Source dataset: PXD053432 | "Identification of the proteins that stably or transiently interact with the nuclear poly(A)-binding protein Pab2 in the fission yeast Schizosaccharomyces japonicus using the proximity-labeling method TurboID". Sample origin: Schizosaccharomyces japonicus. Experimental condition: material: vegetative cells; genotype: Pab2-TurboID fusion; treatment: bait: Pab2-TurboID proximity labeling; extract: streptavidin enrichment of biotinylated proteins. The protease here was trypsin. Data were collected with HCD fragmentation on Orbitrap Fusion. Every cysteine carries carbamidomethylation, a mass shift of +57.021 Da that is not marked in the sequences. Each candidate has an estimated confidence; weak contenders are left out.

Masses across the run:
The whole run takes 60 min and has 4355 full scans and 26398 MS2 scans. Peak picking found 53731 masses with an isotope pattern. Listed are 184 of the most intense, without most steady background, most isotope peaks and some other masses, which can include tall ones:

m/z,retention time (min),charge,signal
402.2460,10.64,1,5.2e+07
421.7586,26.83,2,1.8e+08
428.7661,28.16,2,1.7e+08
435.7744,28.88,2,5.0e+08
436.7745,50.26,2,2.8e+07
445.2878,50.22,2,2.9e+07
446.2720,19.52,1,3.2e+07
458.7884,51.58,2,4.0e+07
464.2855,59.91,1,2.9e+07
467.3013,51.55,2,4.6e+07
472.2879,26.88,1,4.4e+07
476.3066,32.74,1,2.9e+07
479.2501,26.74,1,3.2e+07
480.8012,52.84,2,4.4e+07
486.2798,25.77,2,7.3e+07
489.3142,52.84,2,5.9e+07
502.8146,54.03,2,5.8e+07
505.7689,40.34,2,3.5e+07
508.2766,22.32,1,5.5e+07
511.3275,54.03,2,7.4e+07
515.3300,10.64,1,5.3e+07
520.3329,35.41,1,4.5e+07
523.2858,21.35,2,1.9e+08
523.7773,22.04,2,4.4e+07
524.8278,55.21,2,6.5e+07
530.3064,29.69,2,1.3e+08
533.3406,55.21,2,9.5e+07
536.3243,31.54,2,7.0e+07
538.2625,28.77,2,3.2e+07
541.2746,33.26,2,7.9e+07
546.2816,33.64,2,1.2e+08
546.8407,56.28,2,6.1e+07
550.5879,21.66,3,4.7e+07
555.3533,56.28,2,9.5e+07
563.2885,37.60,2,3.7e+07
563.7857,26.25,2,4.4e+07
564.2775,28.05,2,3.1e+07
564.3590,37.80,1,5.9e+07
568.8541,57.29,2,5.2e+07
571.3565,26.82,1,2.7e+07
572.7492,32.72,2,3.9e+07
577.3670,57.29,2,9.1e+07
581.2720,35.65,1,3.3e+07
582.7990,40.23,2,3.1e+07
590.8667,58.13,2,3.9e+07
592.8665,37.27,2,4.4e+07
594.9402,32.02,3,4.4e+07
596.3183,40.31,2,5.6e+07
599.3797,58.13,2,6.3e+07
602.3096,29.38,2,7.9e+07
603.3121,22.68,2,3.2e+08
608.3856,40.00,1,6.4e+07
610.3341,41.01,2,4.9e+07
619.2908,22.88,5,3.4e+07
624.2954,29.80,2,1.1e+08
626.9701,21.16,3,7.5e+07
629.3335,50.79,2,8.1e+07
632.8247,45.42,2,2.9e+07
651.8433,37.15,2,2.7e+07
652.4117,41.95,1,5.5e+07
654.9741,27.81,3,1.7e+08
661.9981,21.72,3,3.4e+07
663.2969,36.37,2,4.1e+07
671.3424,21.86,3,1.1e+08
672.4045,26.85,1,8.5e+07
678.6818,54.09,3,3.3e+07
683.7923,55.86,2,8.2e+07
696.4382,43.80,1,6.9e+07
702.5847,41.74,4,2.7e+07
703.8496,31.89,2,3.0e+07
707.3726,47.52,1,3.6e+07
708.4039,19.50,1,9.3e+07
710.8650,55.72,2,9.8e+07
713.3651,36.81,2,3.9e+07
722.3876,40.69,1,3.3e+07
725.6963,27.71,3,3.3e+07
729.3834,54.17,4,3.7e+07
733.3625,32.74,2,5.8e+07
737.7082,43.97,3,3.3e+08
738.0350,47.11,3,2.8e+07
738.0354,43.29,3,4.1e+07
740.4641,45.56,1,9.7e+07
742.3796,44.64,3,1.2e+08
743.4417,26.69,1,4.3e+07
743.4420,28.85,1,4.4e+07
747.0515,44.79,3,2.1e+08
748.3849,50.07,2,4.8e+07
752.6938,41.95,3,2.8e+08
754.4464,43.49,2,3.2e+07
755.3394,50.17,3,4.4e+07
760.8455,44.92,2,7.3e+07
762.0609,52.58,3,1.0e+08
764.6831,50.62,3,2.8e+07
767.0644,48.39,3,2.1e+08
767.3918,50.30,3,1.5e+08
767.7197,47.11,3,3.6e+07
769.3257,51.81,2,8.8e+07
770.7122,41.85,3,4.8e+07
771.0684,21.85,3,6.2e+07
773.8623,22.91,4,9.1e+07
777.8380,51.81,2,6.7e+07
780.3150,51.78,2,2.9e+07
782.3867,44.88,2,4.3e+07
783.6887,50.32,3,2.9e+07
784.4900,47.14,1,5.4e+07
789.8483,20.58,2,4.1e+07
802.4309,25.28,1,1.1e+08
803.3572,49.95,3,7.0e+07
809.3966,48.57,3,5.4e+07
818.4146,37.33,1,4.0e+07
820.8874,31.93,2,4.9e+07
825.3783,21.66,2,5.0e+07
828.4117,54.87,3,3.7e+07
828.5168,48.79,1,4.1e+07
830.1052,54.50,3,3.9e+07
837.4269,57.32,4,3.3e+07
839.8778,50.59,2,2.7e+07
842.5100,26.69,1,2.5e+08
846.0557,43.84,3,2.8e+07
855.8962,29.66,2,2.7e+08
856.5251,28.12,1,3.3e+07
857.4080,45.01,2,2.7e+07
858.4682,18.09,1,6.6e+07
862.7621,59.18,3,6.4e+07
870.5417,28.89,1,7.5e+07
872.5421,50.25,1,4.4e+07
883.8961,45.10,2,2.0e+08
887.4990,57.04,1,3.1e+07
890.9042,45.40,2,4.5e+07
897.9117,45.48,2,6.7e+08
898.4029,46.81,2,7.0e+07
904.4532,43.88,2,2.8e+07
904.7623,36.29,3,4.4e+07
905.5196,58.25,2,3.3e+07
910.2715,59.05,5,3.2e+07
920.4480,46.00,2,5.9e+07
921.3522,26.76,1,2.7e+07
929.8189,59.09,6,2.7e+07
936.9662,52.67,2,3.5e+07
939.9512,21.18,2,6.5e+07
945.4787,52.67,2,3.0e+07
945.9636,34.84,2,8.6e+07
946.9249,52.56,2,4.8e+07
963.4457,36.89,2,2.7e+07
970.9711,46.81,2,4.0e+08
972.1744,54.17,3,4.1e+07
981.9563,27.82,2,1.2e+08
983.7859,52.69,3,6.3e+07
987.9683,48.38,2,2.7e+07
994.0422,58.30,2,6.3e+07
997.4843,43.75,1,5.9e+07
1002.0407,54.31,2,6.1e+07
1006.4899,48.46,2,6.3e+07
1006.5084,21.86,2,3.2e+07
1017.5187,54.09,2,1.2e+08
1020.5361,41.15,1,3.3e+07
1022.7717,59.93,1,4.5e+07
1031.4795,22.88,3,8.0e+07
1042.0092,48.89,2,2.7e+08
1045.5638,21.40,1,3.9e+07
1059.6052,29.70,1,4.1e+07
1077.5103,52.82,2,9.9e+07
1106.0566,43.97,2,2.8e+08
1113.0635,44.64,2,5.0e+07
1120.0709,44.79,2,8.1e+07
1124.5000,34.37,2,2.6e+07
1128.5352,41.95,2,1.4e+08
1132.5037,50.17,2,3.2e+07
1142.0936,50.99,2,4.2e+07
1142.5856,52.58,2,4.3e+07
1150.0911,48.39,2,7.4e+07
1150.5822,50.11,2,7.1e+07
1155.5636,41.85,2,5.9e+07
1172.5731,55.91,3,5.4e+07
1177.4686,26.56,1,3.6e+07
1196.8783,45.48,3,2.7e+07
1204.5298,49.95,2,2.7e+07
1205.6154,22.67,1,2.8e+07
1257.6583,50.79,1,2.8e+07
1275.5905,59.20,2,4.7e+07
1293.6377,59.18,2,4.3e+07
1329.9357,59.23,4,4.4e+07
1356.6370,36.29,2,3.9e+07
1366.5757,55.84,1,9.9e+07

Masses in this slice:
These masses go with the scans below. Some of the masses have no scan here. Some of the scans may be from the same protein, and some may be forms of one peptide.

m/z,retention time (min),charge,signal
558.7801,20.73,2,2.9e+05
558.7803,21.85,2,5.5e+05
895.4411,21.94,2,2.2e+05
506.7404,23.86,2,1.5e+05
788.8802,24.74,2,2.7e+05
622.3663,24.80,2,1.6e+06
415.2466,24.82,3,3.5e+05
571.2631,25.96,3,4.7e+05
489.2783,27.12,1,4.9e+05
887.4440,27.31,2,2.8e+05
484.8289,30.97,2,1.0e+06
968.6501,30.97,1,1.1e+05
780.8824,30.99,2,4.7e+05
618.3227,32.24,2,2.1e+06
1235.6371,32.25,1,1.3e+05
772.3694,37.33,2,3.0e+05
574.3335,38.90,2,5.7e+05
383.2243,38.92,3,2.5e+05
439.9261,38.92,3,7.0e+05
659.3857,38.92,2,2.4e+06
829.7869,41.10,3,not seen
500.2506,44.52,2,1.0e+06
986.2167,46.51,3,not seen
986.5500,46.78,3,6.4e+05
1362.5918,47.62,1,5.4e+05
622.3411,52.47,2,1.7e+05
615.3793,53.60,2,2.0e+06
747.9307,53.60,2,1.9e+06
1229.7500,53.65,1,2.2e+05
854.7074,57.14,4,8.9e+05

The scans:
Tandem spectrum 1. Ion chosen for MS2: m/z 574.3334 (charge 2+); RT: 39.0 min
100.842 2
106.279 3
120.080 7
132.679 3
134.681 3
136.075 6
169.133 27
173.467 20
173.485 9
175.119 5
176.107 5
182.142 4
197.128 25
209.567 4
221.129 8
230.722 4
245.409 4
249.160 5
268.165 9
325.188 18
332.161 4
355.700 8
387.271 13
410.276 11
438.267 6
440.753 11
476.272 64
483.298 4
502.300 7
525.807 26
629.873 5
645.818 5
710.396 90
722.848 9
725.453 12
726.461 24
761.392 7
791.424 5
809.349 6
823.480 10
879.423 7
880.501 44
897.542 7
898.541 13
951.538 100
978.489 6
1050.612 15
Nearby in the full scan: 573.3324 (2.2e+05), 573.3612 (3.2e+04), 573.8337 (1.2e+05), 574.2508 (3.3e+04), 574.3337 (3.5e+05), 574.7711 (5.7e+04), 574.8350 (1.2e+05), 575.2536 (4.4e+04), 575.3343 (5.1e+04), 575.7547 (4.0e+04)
Putative peptide: PVAGIHADLVR 0.99
Protein: 5-methyltetrahydropteroyltriglutamate--homocysteine S-methyltransferase (met26, B6K226)
Annotated peaks:
| m/z | ion |
|---|---|
| 169.133 | a2 |
| 175.119 | y1 |
| 197.128 | b2 |
| 268.165 | b3 |
| 325.188 | b4 |
| 355.700 | y6^2+ |
| 387.271 | y3 |
| 410.276 | a5 |
| 438.267 | b5 |
| 440.753 | y8^2+ |
| 476.272 | y9^2+ |
| 502.300 | y4 |
| 525.807 | y10^2+ |
| 710.396 | y6 |
| 761.392 | b8 |
| 823.480 | y7 |
| 880.501 | y8 |
| 951.538 | y9 |
| 1050.612 | y10 |

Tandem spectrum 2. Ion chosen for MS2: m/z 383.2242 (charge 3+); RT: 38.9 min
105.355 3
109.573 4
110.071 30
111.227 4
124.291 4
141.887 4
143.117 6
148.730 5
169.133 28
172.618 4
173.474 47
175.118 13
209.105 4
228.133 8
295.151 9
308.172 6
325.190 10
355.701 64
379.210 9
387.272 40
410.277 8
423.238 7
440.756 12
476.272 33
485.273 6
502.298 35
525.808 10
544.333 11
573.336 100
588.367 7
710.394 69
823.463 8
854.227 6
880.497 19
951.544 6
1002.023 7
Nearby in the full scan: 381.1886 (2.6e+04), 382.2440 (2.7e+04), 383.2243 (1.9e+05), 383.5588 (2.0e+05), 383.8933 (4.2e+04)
Same neutral mass as scan 1, in a different charge state and at about the same time. The peaks in common include that scan's y4, y6, y6^2+, y8, y8^2+, y9, y9^2+ and y10^2+.
Putative peptide: PVAGIHADLVR 0.99
Protein: 5-methyltetrahydropteroyltriglutamate--homocysteine S-methyltransferase (met26, B6K226)
Annotated peaks:
| m/z | ion |
|---|---|
| 110.071 | Imm-H |
| 169.133 | a2 |
| 175.118 | y1 |
| 209.105 | int HA |
| 228.133 | int VAG |
| 308.172 | int GIH |
| 325.190 | b4 |
| 355.701 | y6^2+ |
| 379.210 | int AGIH |
| 387.272 | y3 |
| 440.756 | y8^2+ |
| 476.272 | y9^2+ |
| 485.273 | y4-17 |
| 502.298 | y4 |
| 525.808 | y10^2+ |
| 573.336 | y5 |
| 710.394 | y6 |
| 880.497 | y8 |
| 951.544 | y9 |

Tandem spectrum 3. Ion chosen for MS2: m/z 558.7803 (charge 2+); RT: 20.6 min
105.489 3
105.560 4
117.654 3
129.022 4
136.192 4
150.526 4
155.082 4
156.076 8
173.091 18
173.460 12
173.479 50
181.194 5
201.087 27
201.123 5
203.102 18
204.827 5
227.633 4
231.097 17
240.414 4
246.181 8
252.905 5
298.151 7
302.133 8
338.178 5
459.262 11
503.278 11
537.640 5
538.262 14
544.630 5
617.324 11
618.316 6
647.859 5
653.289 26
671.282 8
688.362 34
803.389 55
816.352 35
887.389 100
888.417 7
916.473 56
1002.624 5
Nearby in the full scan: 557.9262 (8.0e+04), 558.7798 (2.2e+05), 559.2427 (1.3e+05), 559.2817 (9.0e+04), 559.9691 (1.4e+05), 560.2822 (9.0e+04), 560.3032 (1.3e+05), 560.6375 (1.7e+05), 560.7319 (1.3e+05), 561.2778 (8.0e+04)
Putative peptide: AELDANAADVK 0.99
Protein: 5-methyltetrahydropteroyltriglutamate--homocysteine S-methyltransferase (met26, B6K226)
Annotated peaks:
| m/z | ion |
|---|---|
| 173.091 | a2 |
| 201.087 | b2 |
| 246.181 | y2 |
| 503.278 | y5 |
| 617.324 | y6 |
| 688.362 | y7 |
| 803.389 | y8 |
| 916.473 | y9 |

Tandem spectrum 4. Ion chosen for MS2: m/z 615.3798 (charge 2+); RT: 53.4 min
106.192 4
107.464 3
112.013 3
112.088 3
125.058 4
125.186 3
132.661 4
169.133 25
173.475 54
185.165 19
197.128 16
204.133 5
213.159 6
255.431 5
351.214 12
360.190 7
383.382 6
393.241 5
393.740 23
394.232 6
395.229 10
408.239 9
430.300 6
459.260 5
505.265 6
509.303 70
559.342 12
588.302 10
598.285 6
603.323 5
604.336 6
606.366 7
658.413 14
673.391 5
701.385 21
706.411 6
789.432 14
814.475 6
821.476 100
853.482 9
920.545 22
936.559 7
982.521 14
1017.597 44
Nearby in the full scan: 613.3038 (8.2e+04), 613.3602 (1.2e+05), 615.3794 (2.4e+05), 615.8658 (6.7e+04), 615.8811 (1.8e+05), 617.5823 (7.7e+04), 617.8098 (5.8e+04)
Putative peptide: LVPVYVELIGK 0.99
Protein: 5-methyltetrahydropteroyltriglutamate--homocysteine S-methyltransferase (met26, B6K226)
Annotated peaks:
| m/z | ion |
|---|---|
| 169.133 | int VP-28 |
| 185.165 | a2 |
| 197.128 | int VP |
| 204.133 | y2 |
| 213.159 | b2 |
| 360.190 | int PVY |
| 430.300 | y4 |
| 459.260 | int VPVY |
| 505.265 | int YVEL |
| 509.303 | y9^2+ |
| 559.342 | y5 |
| 588.302 | int PVYVE |
| 606.366 | parent-18^2+ |
| 658.413 | y6 |
| 701.385 | int PVYVEL |
| 821.476 | y7 |
| 920.545 | y8 |
| 1017.597 | y9 |

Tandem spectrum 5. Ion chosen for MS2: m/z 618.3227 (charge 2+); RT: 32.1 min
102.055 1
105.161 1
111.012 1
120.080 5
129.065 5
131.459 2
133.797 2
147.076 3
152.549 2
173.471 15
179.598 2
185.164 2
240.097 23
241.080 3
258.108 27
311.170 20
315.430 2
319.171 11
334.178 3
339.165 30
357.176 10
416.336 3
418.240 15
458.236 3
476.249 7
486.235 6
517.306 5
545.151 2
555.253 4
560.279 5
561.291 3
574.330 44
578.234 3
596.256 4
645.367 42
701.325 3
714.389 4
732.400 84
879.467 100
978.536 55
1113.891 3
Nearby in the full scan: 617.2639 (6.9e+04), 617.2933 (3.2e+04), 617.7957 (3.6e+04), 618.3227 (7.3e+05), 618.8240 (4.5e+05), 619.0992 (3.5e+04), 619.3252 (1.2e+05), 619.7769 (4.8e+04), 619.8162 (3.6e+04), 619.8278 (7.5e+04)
Putative peptide: EQVFSAGVVSGR 0.99
Protein: 5-methyltetrahydropteroyltriglutamate--homocysteine S-methyltransferase (met26, B6K226)
Annotated peaks:
| m/z | ion |
|---|---|
| 102.055 | a1 |
| 120.080 | Imm-F |
| 129.065 | int AG |
| 240.097 | b2-18 |
| 241.080 | b2-17 |
| 258.108 | b2 |
| 319.171 | y3 |
| 334.178 | int VFS |
| 339.165 | b3-18 |
| 357.176 | b3 |
| 418.240 | y4 |
| 486.235 | b4-18 |
| 517.306 | y5 |
| 574.330 | y6 |
| 645.367 | y7 |
| 701.325 | b7-18 |
| 714.389 | y8-18 |
| 732.400 | y8 |
| 879.467 | y9 |
| 978.536 | y10 |

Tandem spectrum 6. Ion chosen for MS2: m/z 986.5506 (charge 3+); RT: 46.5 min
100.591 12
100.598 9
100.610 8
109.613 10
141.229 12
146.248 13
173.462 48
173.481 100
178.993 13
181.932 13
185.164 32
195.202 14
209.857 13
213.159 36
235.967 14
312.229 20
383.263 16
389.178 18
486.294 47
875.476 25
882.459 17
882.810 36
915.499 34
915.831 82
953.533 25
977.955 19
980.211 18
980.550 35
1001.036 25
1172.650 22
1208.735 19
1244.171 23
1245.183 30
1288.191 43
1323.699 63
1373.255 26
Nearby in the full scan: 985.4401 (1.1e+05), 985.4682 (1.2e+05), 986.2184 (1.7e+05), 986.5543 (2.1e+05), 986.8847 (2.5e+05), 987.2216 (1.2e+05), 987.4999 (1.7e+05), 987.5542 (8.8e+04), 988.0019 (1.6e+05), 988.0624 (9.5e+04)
Putative peptide: VIVASSSSILHIPHTLESETQIKPEIK picked at isotope +1 0.90
Protein: 5-methyltetrahydropteroyltriglutamate--homocysteine S-methyltransferase (met26, B6K226)
Annotated peaks:
| m/z | ion |
|---|---|
| 185.164 | a2 |
| 213.159 | b2 |
| 312.229 | b3 |
| 383.263 | b4 |
| 486.294 | y4 |
| 875.476 | y15^2+ |
| 915.499 | y25^3+ |
| 915.831 | y25^3+ isotope |
| 980.211 | parent-18^3+ |
| 980.550 | parent-17^3+ |
| 1001.036 | b19^2+ |
| 1172.650 | y10 |
| 1244.171 | y22^2+ |

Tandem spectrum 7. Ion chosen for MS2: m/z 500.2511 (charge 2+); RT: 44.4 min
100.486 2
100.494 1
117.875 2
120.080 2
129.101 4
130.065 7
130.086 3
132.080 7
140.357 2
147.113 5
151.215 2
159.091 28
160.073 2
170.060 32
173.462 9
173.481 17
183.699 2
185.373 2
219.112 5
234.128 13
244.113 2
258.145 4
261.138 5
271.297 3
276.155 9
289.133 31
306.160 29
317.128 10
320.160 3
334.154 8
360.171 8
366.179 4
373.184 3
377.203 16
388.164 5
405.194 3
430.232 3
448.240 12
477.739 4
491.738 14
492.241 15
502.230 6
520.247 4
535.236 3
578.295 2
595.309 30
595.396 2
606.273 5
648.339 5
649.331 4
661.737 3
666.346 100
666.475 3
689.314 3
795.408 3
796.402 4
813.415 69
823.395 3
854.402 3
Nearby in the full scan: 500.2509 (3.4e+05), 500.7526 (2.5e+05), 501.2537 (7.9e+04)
Putative peptide: WFAFATEK 0.99
Protein: 5-methyltetrahydropteroyltriglutamate--homocysteine S-methyltransferase (met26, B6K226)
Annotated peaks:
| m/z | ion |
|---|---|
| 120.080 | Imm-F |
| 129.101 | y1-18 |
| 130.086 | y1-17 |
| 147.113 | y1 |
| 159.091 | Imm-W |
| 219.112 | int FA |
| 258.145 | y2-18 |
| 276.155 | y2 |
| 306.160 | a2 |
| 320.160 | int FAT |
| 334.154 | b2 |
| 366.179 | int FAF |
| 377.203 | y3 |
| 405.194 | b3 |
| 430.232 | y4-18 |
| 448.240 | y4 |
| 491.738 | parent-17^2+ |
| 492.241 | parent-17^2+ isotope |
| 595.309 | y5 |
| 648.339 | y6-18 |
| 666.346 | y6 |
| 795.408 | y7-18 |
| 813.415 | y7 |

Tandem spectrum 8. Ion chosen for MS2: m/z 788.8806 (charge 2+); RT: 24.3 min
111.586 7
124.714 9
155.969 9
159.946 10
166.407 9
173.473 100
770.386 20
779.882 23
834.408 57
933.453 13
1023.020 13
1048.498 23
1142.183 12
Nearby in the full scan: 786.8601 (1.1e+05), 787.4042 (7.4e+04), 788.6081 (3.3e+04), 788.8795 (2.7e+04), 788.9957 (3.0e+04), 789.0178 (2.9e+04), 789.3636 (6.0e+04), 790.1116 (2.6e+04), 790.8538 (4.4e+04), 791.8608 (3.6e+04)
Putative peptide: QEATVDVPSQEM(+15.99)VK 0.60
Protein: 5-methyltetrahydropteroyltriglutamate--homocysteine S-methyltransferase (met26, B6K226), if the peptide is right
Annotated peaks:
| m/z | ion |
|---|---|
| 779.882 | parent-18^2+ |
| 834.408 | y7 |
| 933.453 | y8 |
| 1048.498 | y9 |

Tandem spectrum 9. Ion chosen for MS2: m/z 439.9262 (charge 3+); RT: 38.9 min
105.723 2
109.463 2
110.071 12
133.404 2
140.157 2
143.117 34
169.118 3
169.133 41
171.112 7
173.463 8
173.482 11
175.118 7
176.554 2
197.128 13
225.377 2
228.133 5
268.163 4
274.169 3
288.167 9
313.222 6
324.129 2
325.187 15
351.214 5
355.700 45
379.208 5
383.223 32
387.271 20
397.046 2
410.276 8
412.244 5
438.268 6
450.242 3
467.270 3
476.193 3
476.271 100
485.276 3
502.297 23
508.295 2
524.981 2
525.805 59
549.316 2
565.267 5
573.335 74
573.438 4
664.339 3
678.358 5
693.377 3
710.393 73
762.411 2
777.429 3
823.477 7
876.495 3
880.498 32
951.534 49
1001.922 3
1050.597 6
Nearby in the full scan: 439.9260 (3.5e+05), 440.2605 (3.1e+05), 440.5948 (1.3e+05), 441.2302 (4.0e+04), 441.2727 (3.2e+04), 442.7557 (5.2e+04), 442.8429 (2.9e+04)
Against scan 1, the neutral mass is about 170.10 Da heavier. Recurring here: that scan's y6, y6^2+, y7, y8, y9, y9^2+, y10 and y10^2+. Shifted by that mass: that scan's b3 to 438.268 (b5 here).
Putative peptide: GLPVAGIHADLVR 0.99
Protein: 5-methyltetrahydropteroyltriglutamate--homocysteine S-methyltransferase (met26, B6K226)
Annotated peaks:
| m/z | ion |
|---|---|
| 110.071 | Imm-H |
| 143.117 | a2 |
| 169.133 | int PV-28 |
| 171.112 | b2 |
| 175.118 | y1 |
| 197.128 | int PV |
| 228.133 | int VAG |
| 268.163 | b3 |
| 324.129 | int HAD |
| 325.187 | int PVAG |
| 355.700 | y6^2+ |
| 379.208 | int AGIH |
| 383.223 | y11^3+ |
| 387.271 | y3 |
| 410.276 | a5 |
| 412.244 | y7^2+ |
| 438.268 | b5 |
| 467.270 | y9-18^2+ |
| 476.271 | y9^2+ |
| 502.297 | y4 |
| 525.805 | y10^2+ |
| 573.335 | y5 |
| 710.393 | y6 |
| 823.477 | y7 |
| 880.498 | y8 |
| 951.534 | y9 |
| 1050.597 | y10 |

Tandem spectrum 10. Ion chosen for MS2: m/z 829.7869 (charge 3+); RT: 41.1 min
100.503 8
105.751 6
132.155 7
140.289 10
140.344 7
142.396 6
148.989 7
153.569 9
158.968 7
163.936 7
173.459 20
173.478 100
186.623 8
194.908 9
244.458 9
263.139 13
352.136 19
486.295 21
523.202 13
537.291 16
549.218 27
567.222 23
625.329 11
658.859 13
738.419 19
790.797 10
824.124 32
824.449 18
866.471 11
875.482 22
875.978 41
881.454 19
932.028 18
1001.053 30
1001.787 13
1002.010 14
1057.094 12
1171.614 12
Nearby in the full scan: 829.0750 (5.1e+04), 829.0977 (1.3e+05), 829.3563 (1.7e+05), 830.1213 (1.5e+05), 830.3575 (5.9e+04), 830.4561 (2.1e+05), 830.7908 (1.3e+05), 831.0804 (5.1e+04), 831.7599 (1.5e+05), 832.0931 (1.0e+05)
Putative peptide: SSSILHIPHTLESETQIKPEIK 0.60
Protein: 5-methyltetrahydropteroyltriglutamate--homocysteine S-methyltransferase (met26, B6K226), if the peptide is right
Annotated peaks:
| m/z | ion |
|---|---|
| 486.295 | y4 |
| 537.291 | b10^2+ |
| 625.329 | b6 |
| 738.419 | b7 |
| 824.124 | parent-17^3+ |
| 866.471 | y15-18^2+ |
| 875.482 | y15^2+ |
| 875.978 | y15^2+ isotope |
| 932.028 | y16^2+ |
| 1057.094 | y18^2+ |

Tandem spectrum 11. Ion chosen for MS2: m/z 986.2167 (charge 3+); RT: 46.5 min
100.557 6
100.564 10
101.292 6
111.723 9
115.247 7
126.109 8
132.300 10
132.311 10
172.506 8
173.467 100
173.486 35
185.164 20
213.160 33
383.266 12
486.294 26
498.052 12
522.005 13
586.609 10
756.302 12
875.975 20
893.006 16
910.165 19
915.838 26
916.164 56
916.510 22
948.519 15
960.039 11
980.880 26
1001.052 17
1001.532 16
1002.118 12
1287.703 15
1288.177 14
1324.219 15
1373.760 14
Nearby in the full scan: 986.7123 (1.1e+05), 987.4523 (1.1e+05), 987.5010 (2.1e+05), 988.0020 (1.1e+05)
Putative peptide: VIVASSSSILHIPHTLESETQIKPEIK 0.60
Protein: 5-methyltetrahydropteroyltriglutamate--homocysteine S-methyltransferase (met26, B6K226), if the peptide is right
Annotated peaks:
| m/z | ion |
|---|---|
| 185.164 | a2 |
| 213.160 | b2 |
| 383.266 | b4 |
| 486.294 | y4 |
| 893.006 | b17^2+ |
| 1001.052 | b19^2+ |
| 1287.703 | y23^2+ |

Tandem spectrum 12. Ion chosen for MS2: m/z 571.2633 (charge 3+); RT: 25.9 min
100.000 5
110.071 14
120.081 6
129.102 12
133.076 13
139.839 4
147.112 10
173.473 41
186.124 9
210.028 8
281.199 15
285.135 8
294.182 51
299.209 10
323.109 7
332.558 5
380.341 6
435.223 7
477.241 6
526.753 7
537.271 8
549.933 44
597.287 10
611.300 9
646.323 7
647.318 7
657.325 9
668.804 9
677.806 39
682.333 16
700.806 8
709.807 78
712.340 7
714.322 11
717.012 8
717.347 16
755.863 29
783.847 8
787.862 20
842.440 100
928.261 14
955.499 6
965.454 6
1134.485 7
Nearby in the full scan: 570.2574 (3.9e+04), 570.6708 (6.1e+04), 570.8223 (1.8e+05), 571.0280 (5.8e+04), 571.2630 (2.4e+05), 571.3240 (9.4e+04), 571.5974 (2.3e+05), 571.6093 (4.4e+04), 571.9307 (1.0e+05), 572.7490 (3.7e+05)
Putative peptide: HFM(+15.99)RPEVSDSTDFK 0.75
Protein: 5-methyltetrahydropteroyltriglutamate--homocysteine S-methyltransferase (met26, B6K226), if the peptide is right
Annotated peaks:
| m/z | ion |
|---|---|
| 110.071 | Imm-H |
| 120.081 | Imm-F |
| 129.102 | y1-18 |
| 147.112 | y1 |
| 285.135 | b2 |
| 294.182 | y2 |
| 549.933 | parent-64^3+ |
| 597.287 | y5 |
| 682.333 | y12-64^2+ |
| 700.806 | b12-18^2+ |
| 709.807 | b12^2+ |
| 714.322 | y12^2+ |
| 755.863 | y13-64^2+ |
| 787.862 | y13^2+ |

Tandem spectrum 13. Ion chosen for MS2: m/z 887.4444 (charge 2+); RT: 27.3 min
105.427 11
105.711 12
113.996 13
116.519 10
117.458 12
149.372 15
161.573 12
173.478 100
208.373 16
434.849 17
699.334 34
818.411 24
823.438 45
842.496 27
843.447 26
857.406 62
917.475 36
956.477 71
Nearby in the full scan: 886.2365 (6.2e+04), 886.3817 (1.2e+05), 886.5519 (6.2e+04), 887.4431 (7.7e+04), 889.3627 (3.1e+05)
Putative peptide: GRQEATVDVPSQEMVK 0.60
Protein: 5-methyltetrahydropteroyltriglutamate--homocysteine S-methyltransferase (met26, B6K226), if the peptide is right
Annotated peaks:
| m/z | ion |
|---|---|
| 699.334 | b13^2+ |
| 818.411 | y7 |
| 857.406 | b8 |
| 917.475 | y8 |
| 956.477 | b9 |

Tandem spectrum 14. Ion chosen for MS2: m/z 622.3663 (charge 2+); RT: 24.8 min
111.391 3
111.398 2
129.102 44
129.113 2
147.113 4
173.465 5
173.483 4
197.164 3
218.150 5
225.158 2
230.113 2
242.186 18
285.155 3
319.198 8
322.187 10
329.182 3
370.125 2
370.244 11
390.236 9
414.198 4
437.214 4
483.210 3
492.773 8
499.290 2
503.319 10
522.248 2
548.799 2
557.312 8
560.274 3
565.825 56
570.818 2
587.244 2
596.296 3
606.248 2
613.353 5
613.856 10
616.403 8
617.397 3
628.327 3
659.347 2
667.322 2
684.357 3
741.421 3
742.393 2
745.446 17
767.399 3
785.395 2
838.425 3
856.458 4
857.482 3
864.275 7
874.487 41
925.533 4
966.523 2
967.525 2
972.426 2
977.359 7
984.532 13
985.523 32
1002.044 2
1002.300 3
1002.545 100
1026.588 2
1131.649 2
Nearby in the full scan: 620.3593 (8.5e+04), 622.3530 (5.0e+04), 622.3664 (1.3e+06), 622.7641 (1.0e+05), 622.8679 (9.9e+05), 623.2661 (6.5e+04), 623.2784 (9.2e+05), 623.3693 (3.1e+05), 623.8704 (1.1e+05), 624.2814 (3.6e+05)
Putative peptide: IKQEELLATAK 0.99
Protein: 5-methyltetrahydropteroyltriglutamate--homocysteine S-methyltransferase (met26, B6K226)
Annotated peaks:
| m/z | ion |
|---|---|
| 129.102 | y1-18 |
| 147.113 | y1 |
| 218.150 | y2 |
| 225.158 | b2-17 |
| 242.186 | b2 |
| 319.198 | y3 |
| 370.244 | b3 |
| 390.236 | y4 |
| 492.773 | y9-18^2+ |
| 499.290 | b4 |
| 503.319 | y5 |
| 557.312 | y10-17^2+ |
| 565.825 | y10^2+ |
| 613.353 | parent-18^2+ |
| 613.856 | parent-17^2+ |
| 616.403 | y6 |
| 628.327 | b5 |
| 741.421 | b6 |
| 745.446 | y7 |
| 874.487 | y8 |
| 925.533 | b8 |
| 984.532 | y9-18 |
| 985.523 | y9-17 |
| 1002.545 | y9 |
| 1026.588 | b9 |

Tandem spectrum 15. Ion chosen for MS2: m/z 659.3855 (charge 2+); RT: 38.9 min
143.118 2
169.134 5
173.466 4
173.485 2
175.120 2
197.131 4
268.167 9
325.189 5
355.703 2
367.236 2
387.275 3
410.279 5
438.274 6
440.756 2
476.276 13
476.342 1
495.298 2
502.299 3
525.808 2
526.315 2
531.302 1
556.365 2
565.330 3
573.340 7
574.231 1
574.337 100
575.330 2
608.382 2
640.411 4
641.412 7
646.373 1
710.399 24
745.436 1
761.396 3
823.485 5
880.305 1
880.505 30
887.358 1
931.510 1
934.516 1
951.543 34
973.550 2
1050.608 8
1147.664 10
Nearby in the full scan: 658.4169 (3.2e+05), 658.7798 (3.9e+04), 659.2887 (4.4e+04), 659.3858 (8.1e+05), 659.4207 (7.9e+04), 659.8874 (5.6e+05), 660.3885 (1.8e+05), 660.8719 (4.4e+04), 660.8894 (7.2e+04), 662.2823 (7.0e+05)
The same neutral mass as scan 9, in a different charge state and at about the same time. Recurring here: scan 9's y6, y6^2+, y7, y8, y9, y9^2+, y10 and y10^2+.
Putative peptide: GLPVAGIHADLVR 0.99
Protein: 5-methyltetrahydropteroyltriglutamate--homocysteine S-methyltransferase (met26, B6K226)
Annotated peaks:
| m/z | ion |
|---|---|
| 143.118 | a2 |
| 169.134 | int PV-28 |
| 175.120 | y1 |
| 197.131 | int PV |
| 268.167 | b3 |
| 325.189 | int PVAG |
| 355.703 | y6^2+ |
| 367.236 | b4 |
| 387.275 | y3 |
| 410.279 | a5 |
| 438.274 | b5 |
| 440.756 | y8^2+ |
| 476.276 | y9^2+ |
| 495.298 | b6 |
| 502.299 | y4 |
| 525.808 | y10^2+ |
| 526.315 | y10^2+ isotope |
| 565.330 | y11-18^2+ |
| 573.340 | y5 |
| 574.337 | y11^2+ |
| 575.330 | int PVAGIH |
| 608.382 | b7 |
| 710.399 | y6 |
| 745.436 | b8 |
| 823.485 | y7 |
| 880.505 | y8 |
| 931.510 | b10 |
| 934.516 | y9-17 |
| 951.543 | y9 |
| 1050.608 | y10 |
| 1147.664 | y11 |

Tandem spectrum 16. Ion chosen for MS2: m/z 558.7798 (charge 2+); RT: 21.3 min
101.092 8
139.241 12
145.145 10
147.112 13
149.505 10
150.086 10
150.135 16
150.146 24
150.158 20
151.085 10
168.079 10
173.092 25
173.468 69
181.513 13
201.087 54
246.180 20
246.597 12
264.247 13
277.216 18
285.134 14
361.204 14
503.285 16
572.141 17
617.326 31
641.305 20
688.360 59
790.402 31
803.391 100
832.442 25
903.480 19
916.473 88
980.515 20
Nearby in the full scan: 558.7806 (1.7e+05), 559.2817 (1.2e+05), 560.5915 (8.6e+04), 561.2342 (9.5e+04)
The same precursor as scan 3. Shared peaks include scan 3's b2, y2, y5, y6, y7, y8 and y9.
Putative peptide: AELDANAADVK 0.99
Protein: 5-methyltetrahydropteroyltriglutamate--homocysteine S-methyltransferase (met26, B6K226)
Annotated peaks:
| m/z | ion |
|---|---|
| 147.112 | y1 |
| 173.092 | a2 |
| 201.087 | b2 |
| 246.180 | y2 |
| 361.204 | y3 |
| 503.285 | y5 |
| 617.326 | y6 |
| 688.360 | y7 |
| 803.391 | y8 |
| 916.473 | y9 |

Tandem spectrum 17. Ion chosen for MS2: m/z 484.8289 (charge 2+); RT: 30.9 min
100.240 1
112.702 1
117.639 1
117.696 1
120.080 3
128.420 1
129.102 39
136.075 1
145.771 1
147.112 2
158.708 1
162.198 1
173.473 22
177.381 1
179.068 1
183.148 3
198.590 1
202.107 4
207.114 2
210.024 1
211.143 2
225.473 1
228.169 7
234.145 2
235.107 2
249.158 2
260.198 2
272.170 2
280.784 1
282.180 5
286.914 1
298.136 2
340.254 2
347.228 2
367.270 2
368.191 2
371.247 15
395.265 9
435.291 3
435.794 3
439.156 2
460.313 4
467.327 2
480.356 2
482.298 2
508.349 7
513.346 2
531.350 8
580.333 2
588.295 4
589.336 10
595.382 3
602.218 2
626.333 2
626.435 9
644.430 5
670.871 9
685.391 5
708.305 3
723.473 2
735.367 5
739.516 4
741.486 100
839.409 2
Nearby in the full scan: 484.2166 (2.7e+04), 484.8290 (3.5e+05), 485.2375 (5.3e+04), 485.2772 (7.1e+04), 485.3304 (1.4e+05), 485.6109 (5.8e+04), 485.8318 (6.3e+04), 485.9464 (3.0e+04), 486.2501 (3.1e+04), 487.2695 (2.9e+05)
Putative peptide: VKPIALLSK 0.99
Protein: 5-methyltetrahydropteroyltriglutamate--homocysteine S-methyltransferase (met26, B6K226)
Annotated peaks:
| m/z | ion |
|---|---|
| 129.102 | y1-18 |
| 147.112 | y1 |
| 211.143 | b2-17 |
| 228.169 | b2 |
| 234.145 | y2 |
| 282.180 | int PIA |
| 347.228 | y3 |
| 371.247 | y7^2+ |
| 395.265 | int PIAL |
| 435.291 | y8^2+ |
| 460.313 | y4 |
| 508.349 | int PIALL |
| 531.350 | y5 |
| 595.382 | int PIALLS |
| 644.430 | y6 |
| 723.473 | y7-18 |
| 741.486 | y7 |

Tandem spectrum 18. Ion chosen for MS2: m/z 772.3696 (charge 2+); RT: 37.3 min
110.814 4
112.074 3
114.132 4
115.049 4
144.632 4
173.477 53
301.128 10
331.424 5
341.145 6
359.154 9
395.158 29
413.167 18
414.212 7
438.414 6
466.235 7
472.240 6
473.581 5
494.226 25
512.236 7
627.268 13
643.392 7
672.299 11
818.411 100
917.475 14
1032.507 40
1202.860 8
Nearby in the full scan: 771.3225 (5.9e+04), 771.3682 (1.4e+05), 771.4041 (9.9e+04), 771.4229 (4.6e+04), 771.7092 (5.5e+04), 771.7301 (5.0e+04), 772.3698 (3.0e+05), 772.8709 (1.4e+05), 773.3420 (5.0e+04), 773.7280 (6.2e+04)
Putative peptide: (-17.03)-QEATVDVPSQEMVK 0.90
Protein: 5-methyltetrahydropteroyltriglutamate--homocysteine S-methyltransferase (met26, B6K226)
Annotated peaks:
| m/z | ion |
|---|---|
| 395.158 | b4-18 |
| 413.167 | b4 |
| 494.226 | b5-18 |
| 512.236 | b5 |
| 627.268 | b6 |
| 818.411 | y7 |
| 917.475 | y8 |
| 1032.507 | y9 |

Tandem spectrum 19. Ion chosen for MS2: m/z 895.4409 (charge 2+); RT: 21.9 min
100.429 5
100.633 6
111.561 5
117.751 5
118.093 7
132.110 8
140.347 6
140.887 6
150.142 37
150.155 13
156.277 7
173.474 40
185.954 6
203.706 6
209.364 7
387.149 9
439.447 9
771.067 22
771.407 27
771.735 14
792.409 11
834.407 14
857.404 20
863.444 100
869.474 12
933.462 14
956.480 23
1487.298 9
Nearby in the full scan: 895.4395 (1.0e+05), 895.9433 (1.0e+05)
Putative peptide: GRQEATVDVPSQEM(+15.99)VK 0.60
Protein: 5-methyltetrahydropteroyltriglutamate--homocysteine S-methyltransferase (met26, B6K226), if the peptide is right
Annotated peaks:
| m/z | ion |
|---|---|
| 834.407 | y7 |
| 857.404 | b8 |
| 863.444 | parent-64^2+ |
| 869.474 | y8-64 |
| 933.462 | y8 |
| 956.480 | b9 |

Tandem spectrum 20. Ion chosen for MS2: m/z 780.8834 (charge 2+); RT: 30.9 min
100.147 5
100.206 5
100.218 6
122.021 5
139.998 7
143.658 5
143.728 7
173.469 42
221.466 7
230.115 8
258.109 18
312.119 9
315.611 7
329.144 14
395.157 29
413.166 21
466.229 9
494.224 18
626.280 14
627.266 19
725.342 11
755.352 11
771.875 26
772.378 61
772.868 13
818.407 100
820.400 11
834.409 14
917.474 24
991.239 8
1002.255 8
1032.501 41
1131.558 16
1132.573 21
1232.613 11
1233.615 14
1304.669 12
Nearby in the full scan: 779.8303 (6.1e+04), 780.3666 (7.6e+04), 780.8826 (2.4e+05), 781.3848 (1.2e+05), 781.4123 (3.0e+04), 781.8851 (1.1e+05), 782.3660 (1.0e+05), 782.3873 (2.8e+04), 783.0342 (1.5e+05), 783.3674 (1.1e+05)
Relative to scan 18, the neutral mass is about 17.03 Da heavier. Shared peaks include that scan's y7, y8 and y9.
Putative peptide: QEATVDVPSQEMVK 0.90
Protein: 5-methyltetrahydropteroyltriglutamate--homocysteine S-methyltransferase (met26, B6K226)
Annotated peaks:
| m/z | ion |
|---|---|
| 230.115 | a2 |
| 258.109 | b2 |
| 312.119 | b3-17 |
| 329.144 | b3 |
| 413.166 | b4-17 |
| 626.280 | b6-18 |
| 627.266 | b6-17 |
| 725.342 | b7-18 |
| 771.875 | parent-18^2+ |
| 818.407 | y7 |
| 917.474 | y8 |
| 1032.501 | y9 |
| 1131.558 | y10 |
| 1232.613 | y11 |
| 1233.615 | y11 isotope |

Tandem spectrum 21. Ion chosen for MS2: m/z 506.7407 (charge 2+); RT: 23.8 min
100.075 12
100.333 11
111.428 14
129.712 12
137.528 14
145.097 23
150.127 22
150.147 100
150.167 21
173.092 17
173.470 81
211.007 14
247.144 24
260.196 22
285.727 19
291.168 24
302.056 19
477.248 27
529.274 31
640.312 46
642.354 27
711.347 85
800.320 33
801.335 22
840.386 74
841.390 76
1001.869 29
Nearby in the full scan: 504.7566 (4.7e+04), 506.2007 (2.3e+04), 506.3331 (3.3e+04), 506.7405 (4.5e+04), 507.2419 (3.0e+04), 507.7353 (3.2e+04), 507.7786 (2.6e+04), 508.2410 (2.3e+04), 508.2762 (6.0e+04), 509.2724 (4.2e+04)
Putative peptide: ATEAYWSGK 0.99
Protein: 5-methyltetrahydropteroyltriglutamate--homocysteine S-methyltransferase (met26, B6K226)
Annotated peaks:
| m/z | ion |
|---|---|
| 145.097 | a2 |
| 173.092 | b2 |
| 291.168 | y3 |
| 477.248 | y4 |
| 640.312 | y5 |
| 711.347 | y6 |
| 840.386 | y7 |
| 841.390 | y7 isotope |

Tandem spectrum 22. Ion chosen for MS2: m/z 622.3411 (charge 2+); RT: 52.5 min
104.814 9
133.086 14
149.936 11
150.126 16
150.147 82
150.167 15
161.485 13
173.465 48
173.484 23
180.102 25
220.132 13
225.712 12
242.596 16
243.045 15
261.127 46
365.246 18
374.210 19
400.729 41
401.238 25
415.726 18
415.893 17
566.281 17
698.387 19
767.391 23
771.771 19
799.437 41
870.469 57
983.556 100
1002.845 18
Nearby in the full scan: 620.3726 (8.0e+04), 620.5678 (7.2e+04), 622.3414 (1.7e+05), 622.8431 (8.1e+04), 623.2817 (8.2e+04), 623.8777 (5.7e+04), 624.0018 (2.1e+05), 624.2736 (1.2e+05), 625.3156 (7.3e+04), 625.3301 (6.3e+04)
Putative peptide: IM(+15.99)LATYFGALK 0.90
Protein: 5-methyltetrahydropteroyltriglutamate--homocysteine S-methyltransferase (met26, B6K226)
Annotated peaks:
| m/z | ion |
|---|---|
| 261.127 | b2 |
| 374.210 | b3 |
| 698.387 | y6 |
| 799.437 | y7 |
| 870.469 | y8 |
| 983.556 | y9 |

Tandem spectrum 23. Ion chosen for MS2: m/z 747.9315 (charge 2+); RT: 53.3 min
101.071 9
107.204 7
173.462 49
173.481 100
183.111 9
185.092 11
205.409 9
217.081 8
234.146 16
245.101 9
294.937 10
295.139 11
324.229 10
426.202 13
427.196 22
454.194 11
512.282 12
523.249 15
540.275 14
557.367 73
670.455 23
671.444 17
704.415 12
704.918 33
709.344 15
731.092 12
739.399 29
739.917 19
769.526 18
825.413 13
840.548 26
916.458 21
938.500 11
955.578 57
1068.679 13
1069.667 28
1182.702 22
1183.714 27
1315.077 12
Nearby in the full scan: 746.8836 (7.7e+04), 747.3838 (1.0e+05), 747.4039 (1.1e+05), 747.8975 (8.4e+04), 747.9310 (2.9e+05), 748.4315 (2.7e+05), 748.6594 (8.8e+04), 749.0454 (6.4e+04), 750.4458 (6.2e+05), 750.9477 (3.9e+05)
Putative peptide: SPQNLDAVLPILSK 0.99
Protein: 5-methyltetrahydropteroyltriglutamate--homocysteine S-methyltransferase (met26, B6K226)
Annotated peaks:
| m/z | ion |
|---|---|
| 101.071 | Imm-Q |
| 185.092 | b2 |
| 234.146 | y2 |
| 295.139 | b3-18 |
| 324.229 | int LPI |
| 427.196 | b4 |
| 512.282 | a5 |
| 523.249 | b5-17 |
| 540.275 | b5 |
| 557.367 | y5 |
| 670.455 | y6 |
| 704.415 | y13^2+ |
| 769.526 | y7 |
| 825.413 | b8 |
| 840.548 | y8 |
| 938.500 | b9 |
| 955.578 | y9 |
| 1068.679 | y10 |
| 1182.702 | y11 |
| 1183.714 | y11 isotope |

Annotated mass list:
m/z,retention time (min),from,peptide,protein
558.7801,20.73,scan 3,AELDANAADVK,met26
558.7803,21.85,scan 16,AELDANAADVK,met26
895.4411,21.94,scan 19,GRQEATVDVPSQEM(+15.99)VK (uncertain),"met26, if the peptide is right"
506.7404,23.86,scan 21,ATEAYWSGK,met26
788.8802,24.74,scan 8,QEATVDVPSQEM(+15.99)VK (uncertain),"met26, if the peptide is right"
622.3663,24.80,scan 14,IKQEELLATAK,met26
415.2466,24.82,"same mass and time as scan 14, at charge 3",IKQEELLATAK,met26
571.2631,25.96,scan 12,HFM(+15.99)RPEVSDSTDFK (uncertain),"met26, if the peptide is right"
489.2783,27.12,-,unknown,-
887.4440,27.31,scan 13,GRQEATVDVPSQEMVK (uncertain),"met26, if the peptide is right"
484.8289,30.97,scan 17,VKPIALLSK,met26
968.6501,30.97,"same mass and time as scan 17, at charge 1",VKPIALLSK,met26
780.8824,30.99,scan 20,QEATVDVPSQEMVK,met26
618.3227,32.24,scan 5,EQVFSAGVVSGR,met26
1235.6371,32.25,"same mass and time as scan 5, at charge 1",EQVFSAGVVSGR,met26
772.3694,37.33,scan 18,(-17.03)-QEATVDVPSQEMVK,met26
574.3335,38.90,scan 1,PVAGIHADLVR,met26
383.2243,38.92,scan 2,PVAGIHADLVR,met26
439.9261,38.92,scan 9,GLPVAGIHADLVR,met26
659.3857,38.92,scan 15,GLPVAGIHADLVR,met26
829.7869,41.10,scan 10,SSSILHIPHTLESETQIKPEIK (uncertain),"met26, if the peptide is right"
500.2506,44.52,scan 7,WFAFATEK,met26
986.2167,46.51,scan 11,VIVASSSSILHIPHTLESETQIKPEIK (uncertain),"met26, if the peptide is right"
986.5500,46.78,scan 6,VIVASSSSILHIPHTLESETQIKPEIK picked at isotope +1,met26
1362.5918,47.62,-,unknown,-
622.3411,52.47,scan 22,IM(+15.99)LATYFGALK,met26
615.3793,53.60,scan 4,LVPVYVELIGK,met26
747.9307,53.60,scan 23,SPQNLDAVLPILSK,met26
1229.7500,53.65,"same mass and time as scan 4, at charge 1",LVPVYVELIGK,met26
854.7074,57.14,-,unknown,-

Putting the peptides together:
- Scans 1, 2, 3, 4, 5, 6, 7, 9, 14, 15, 16, 17, 18, 20, 21, 22 and 23: 13 peptides of 5-methyltetrahydropteroyltriglutamate--homocysteine S-methyltransferase (met26, B6K226). These scans cover residues 72-91, 153-166, 228-247, 289-299, 307-345, 371-397, 399-406 and 426-436 of its 810 residues. Scans 8, 10, 11, 12, 13 and 19 may belong here too.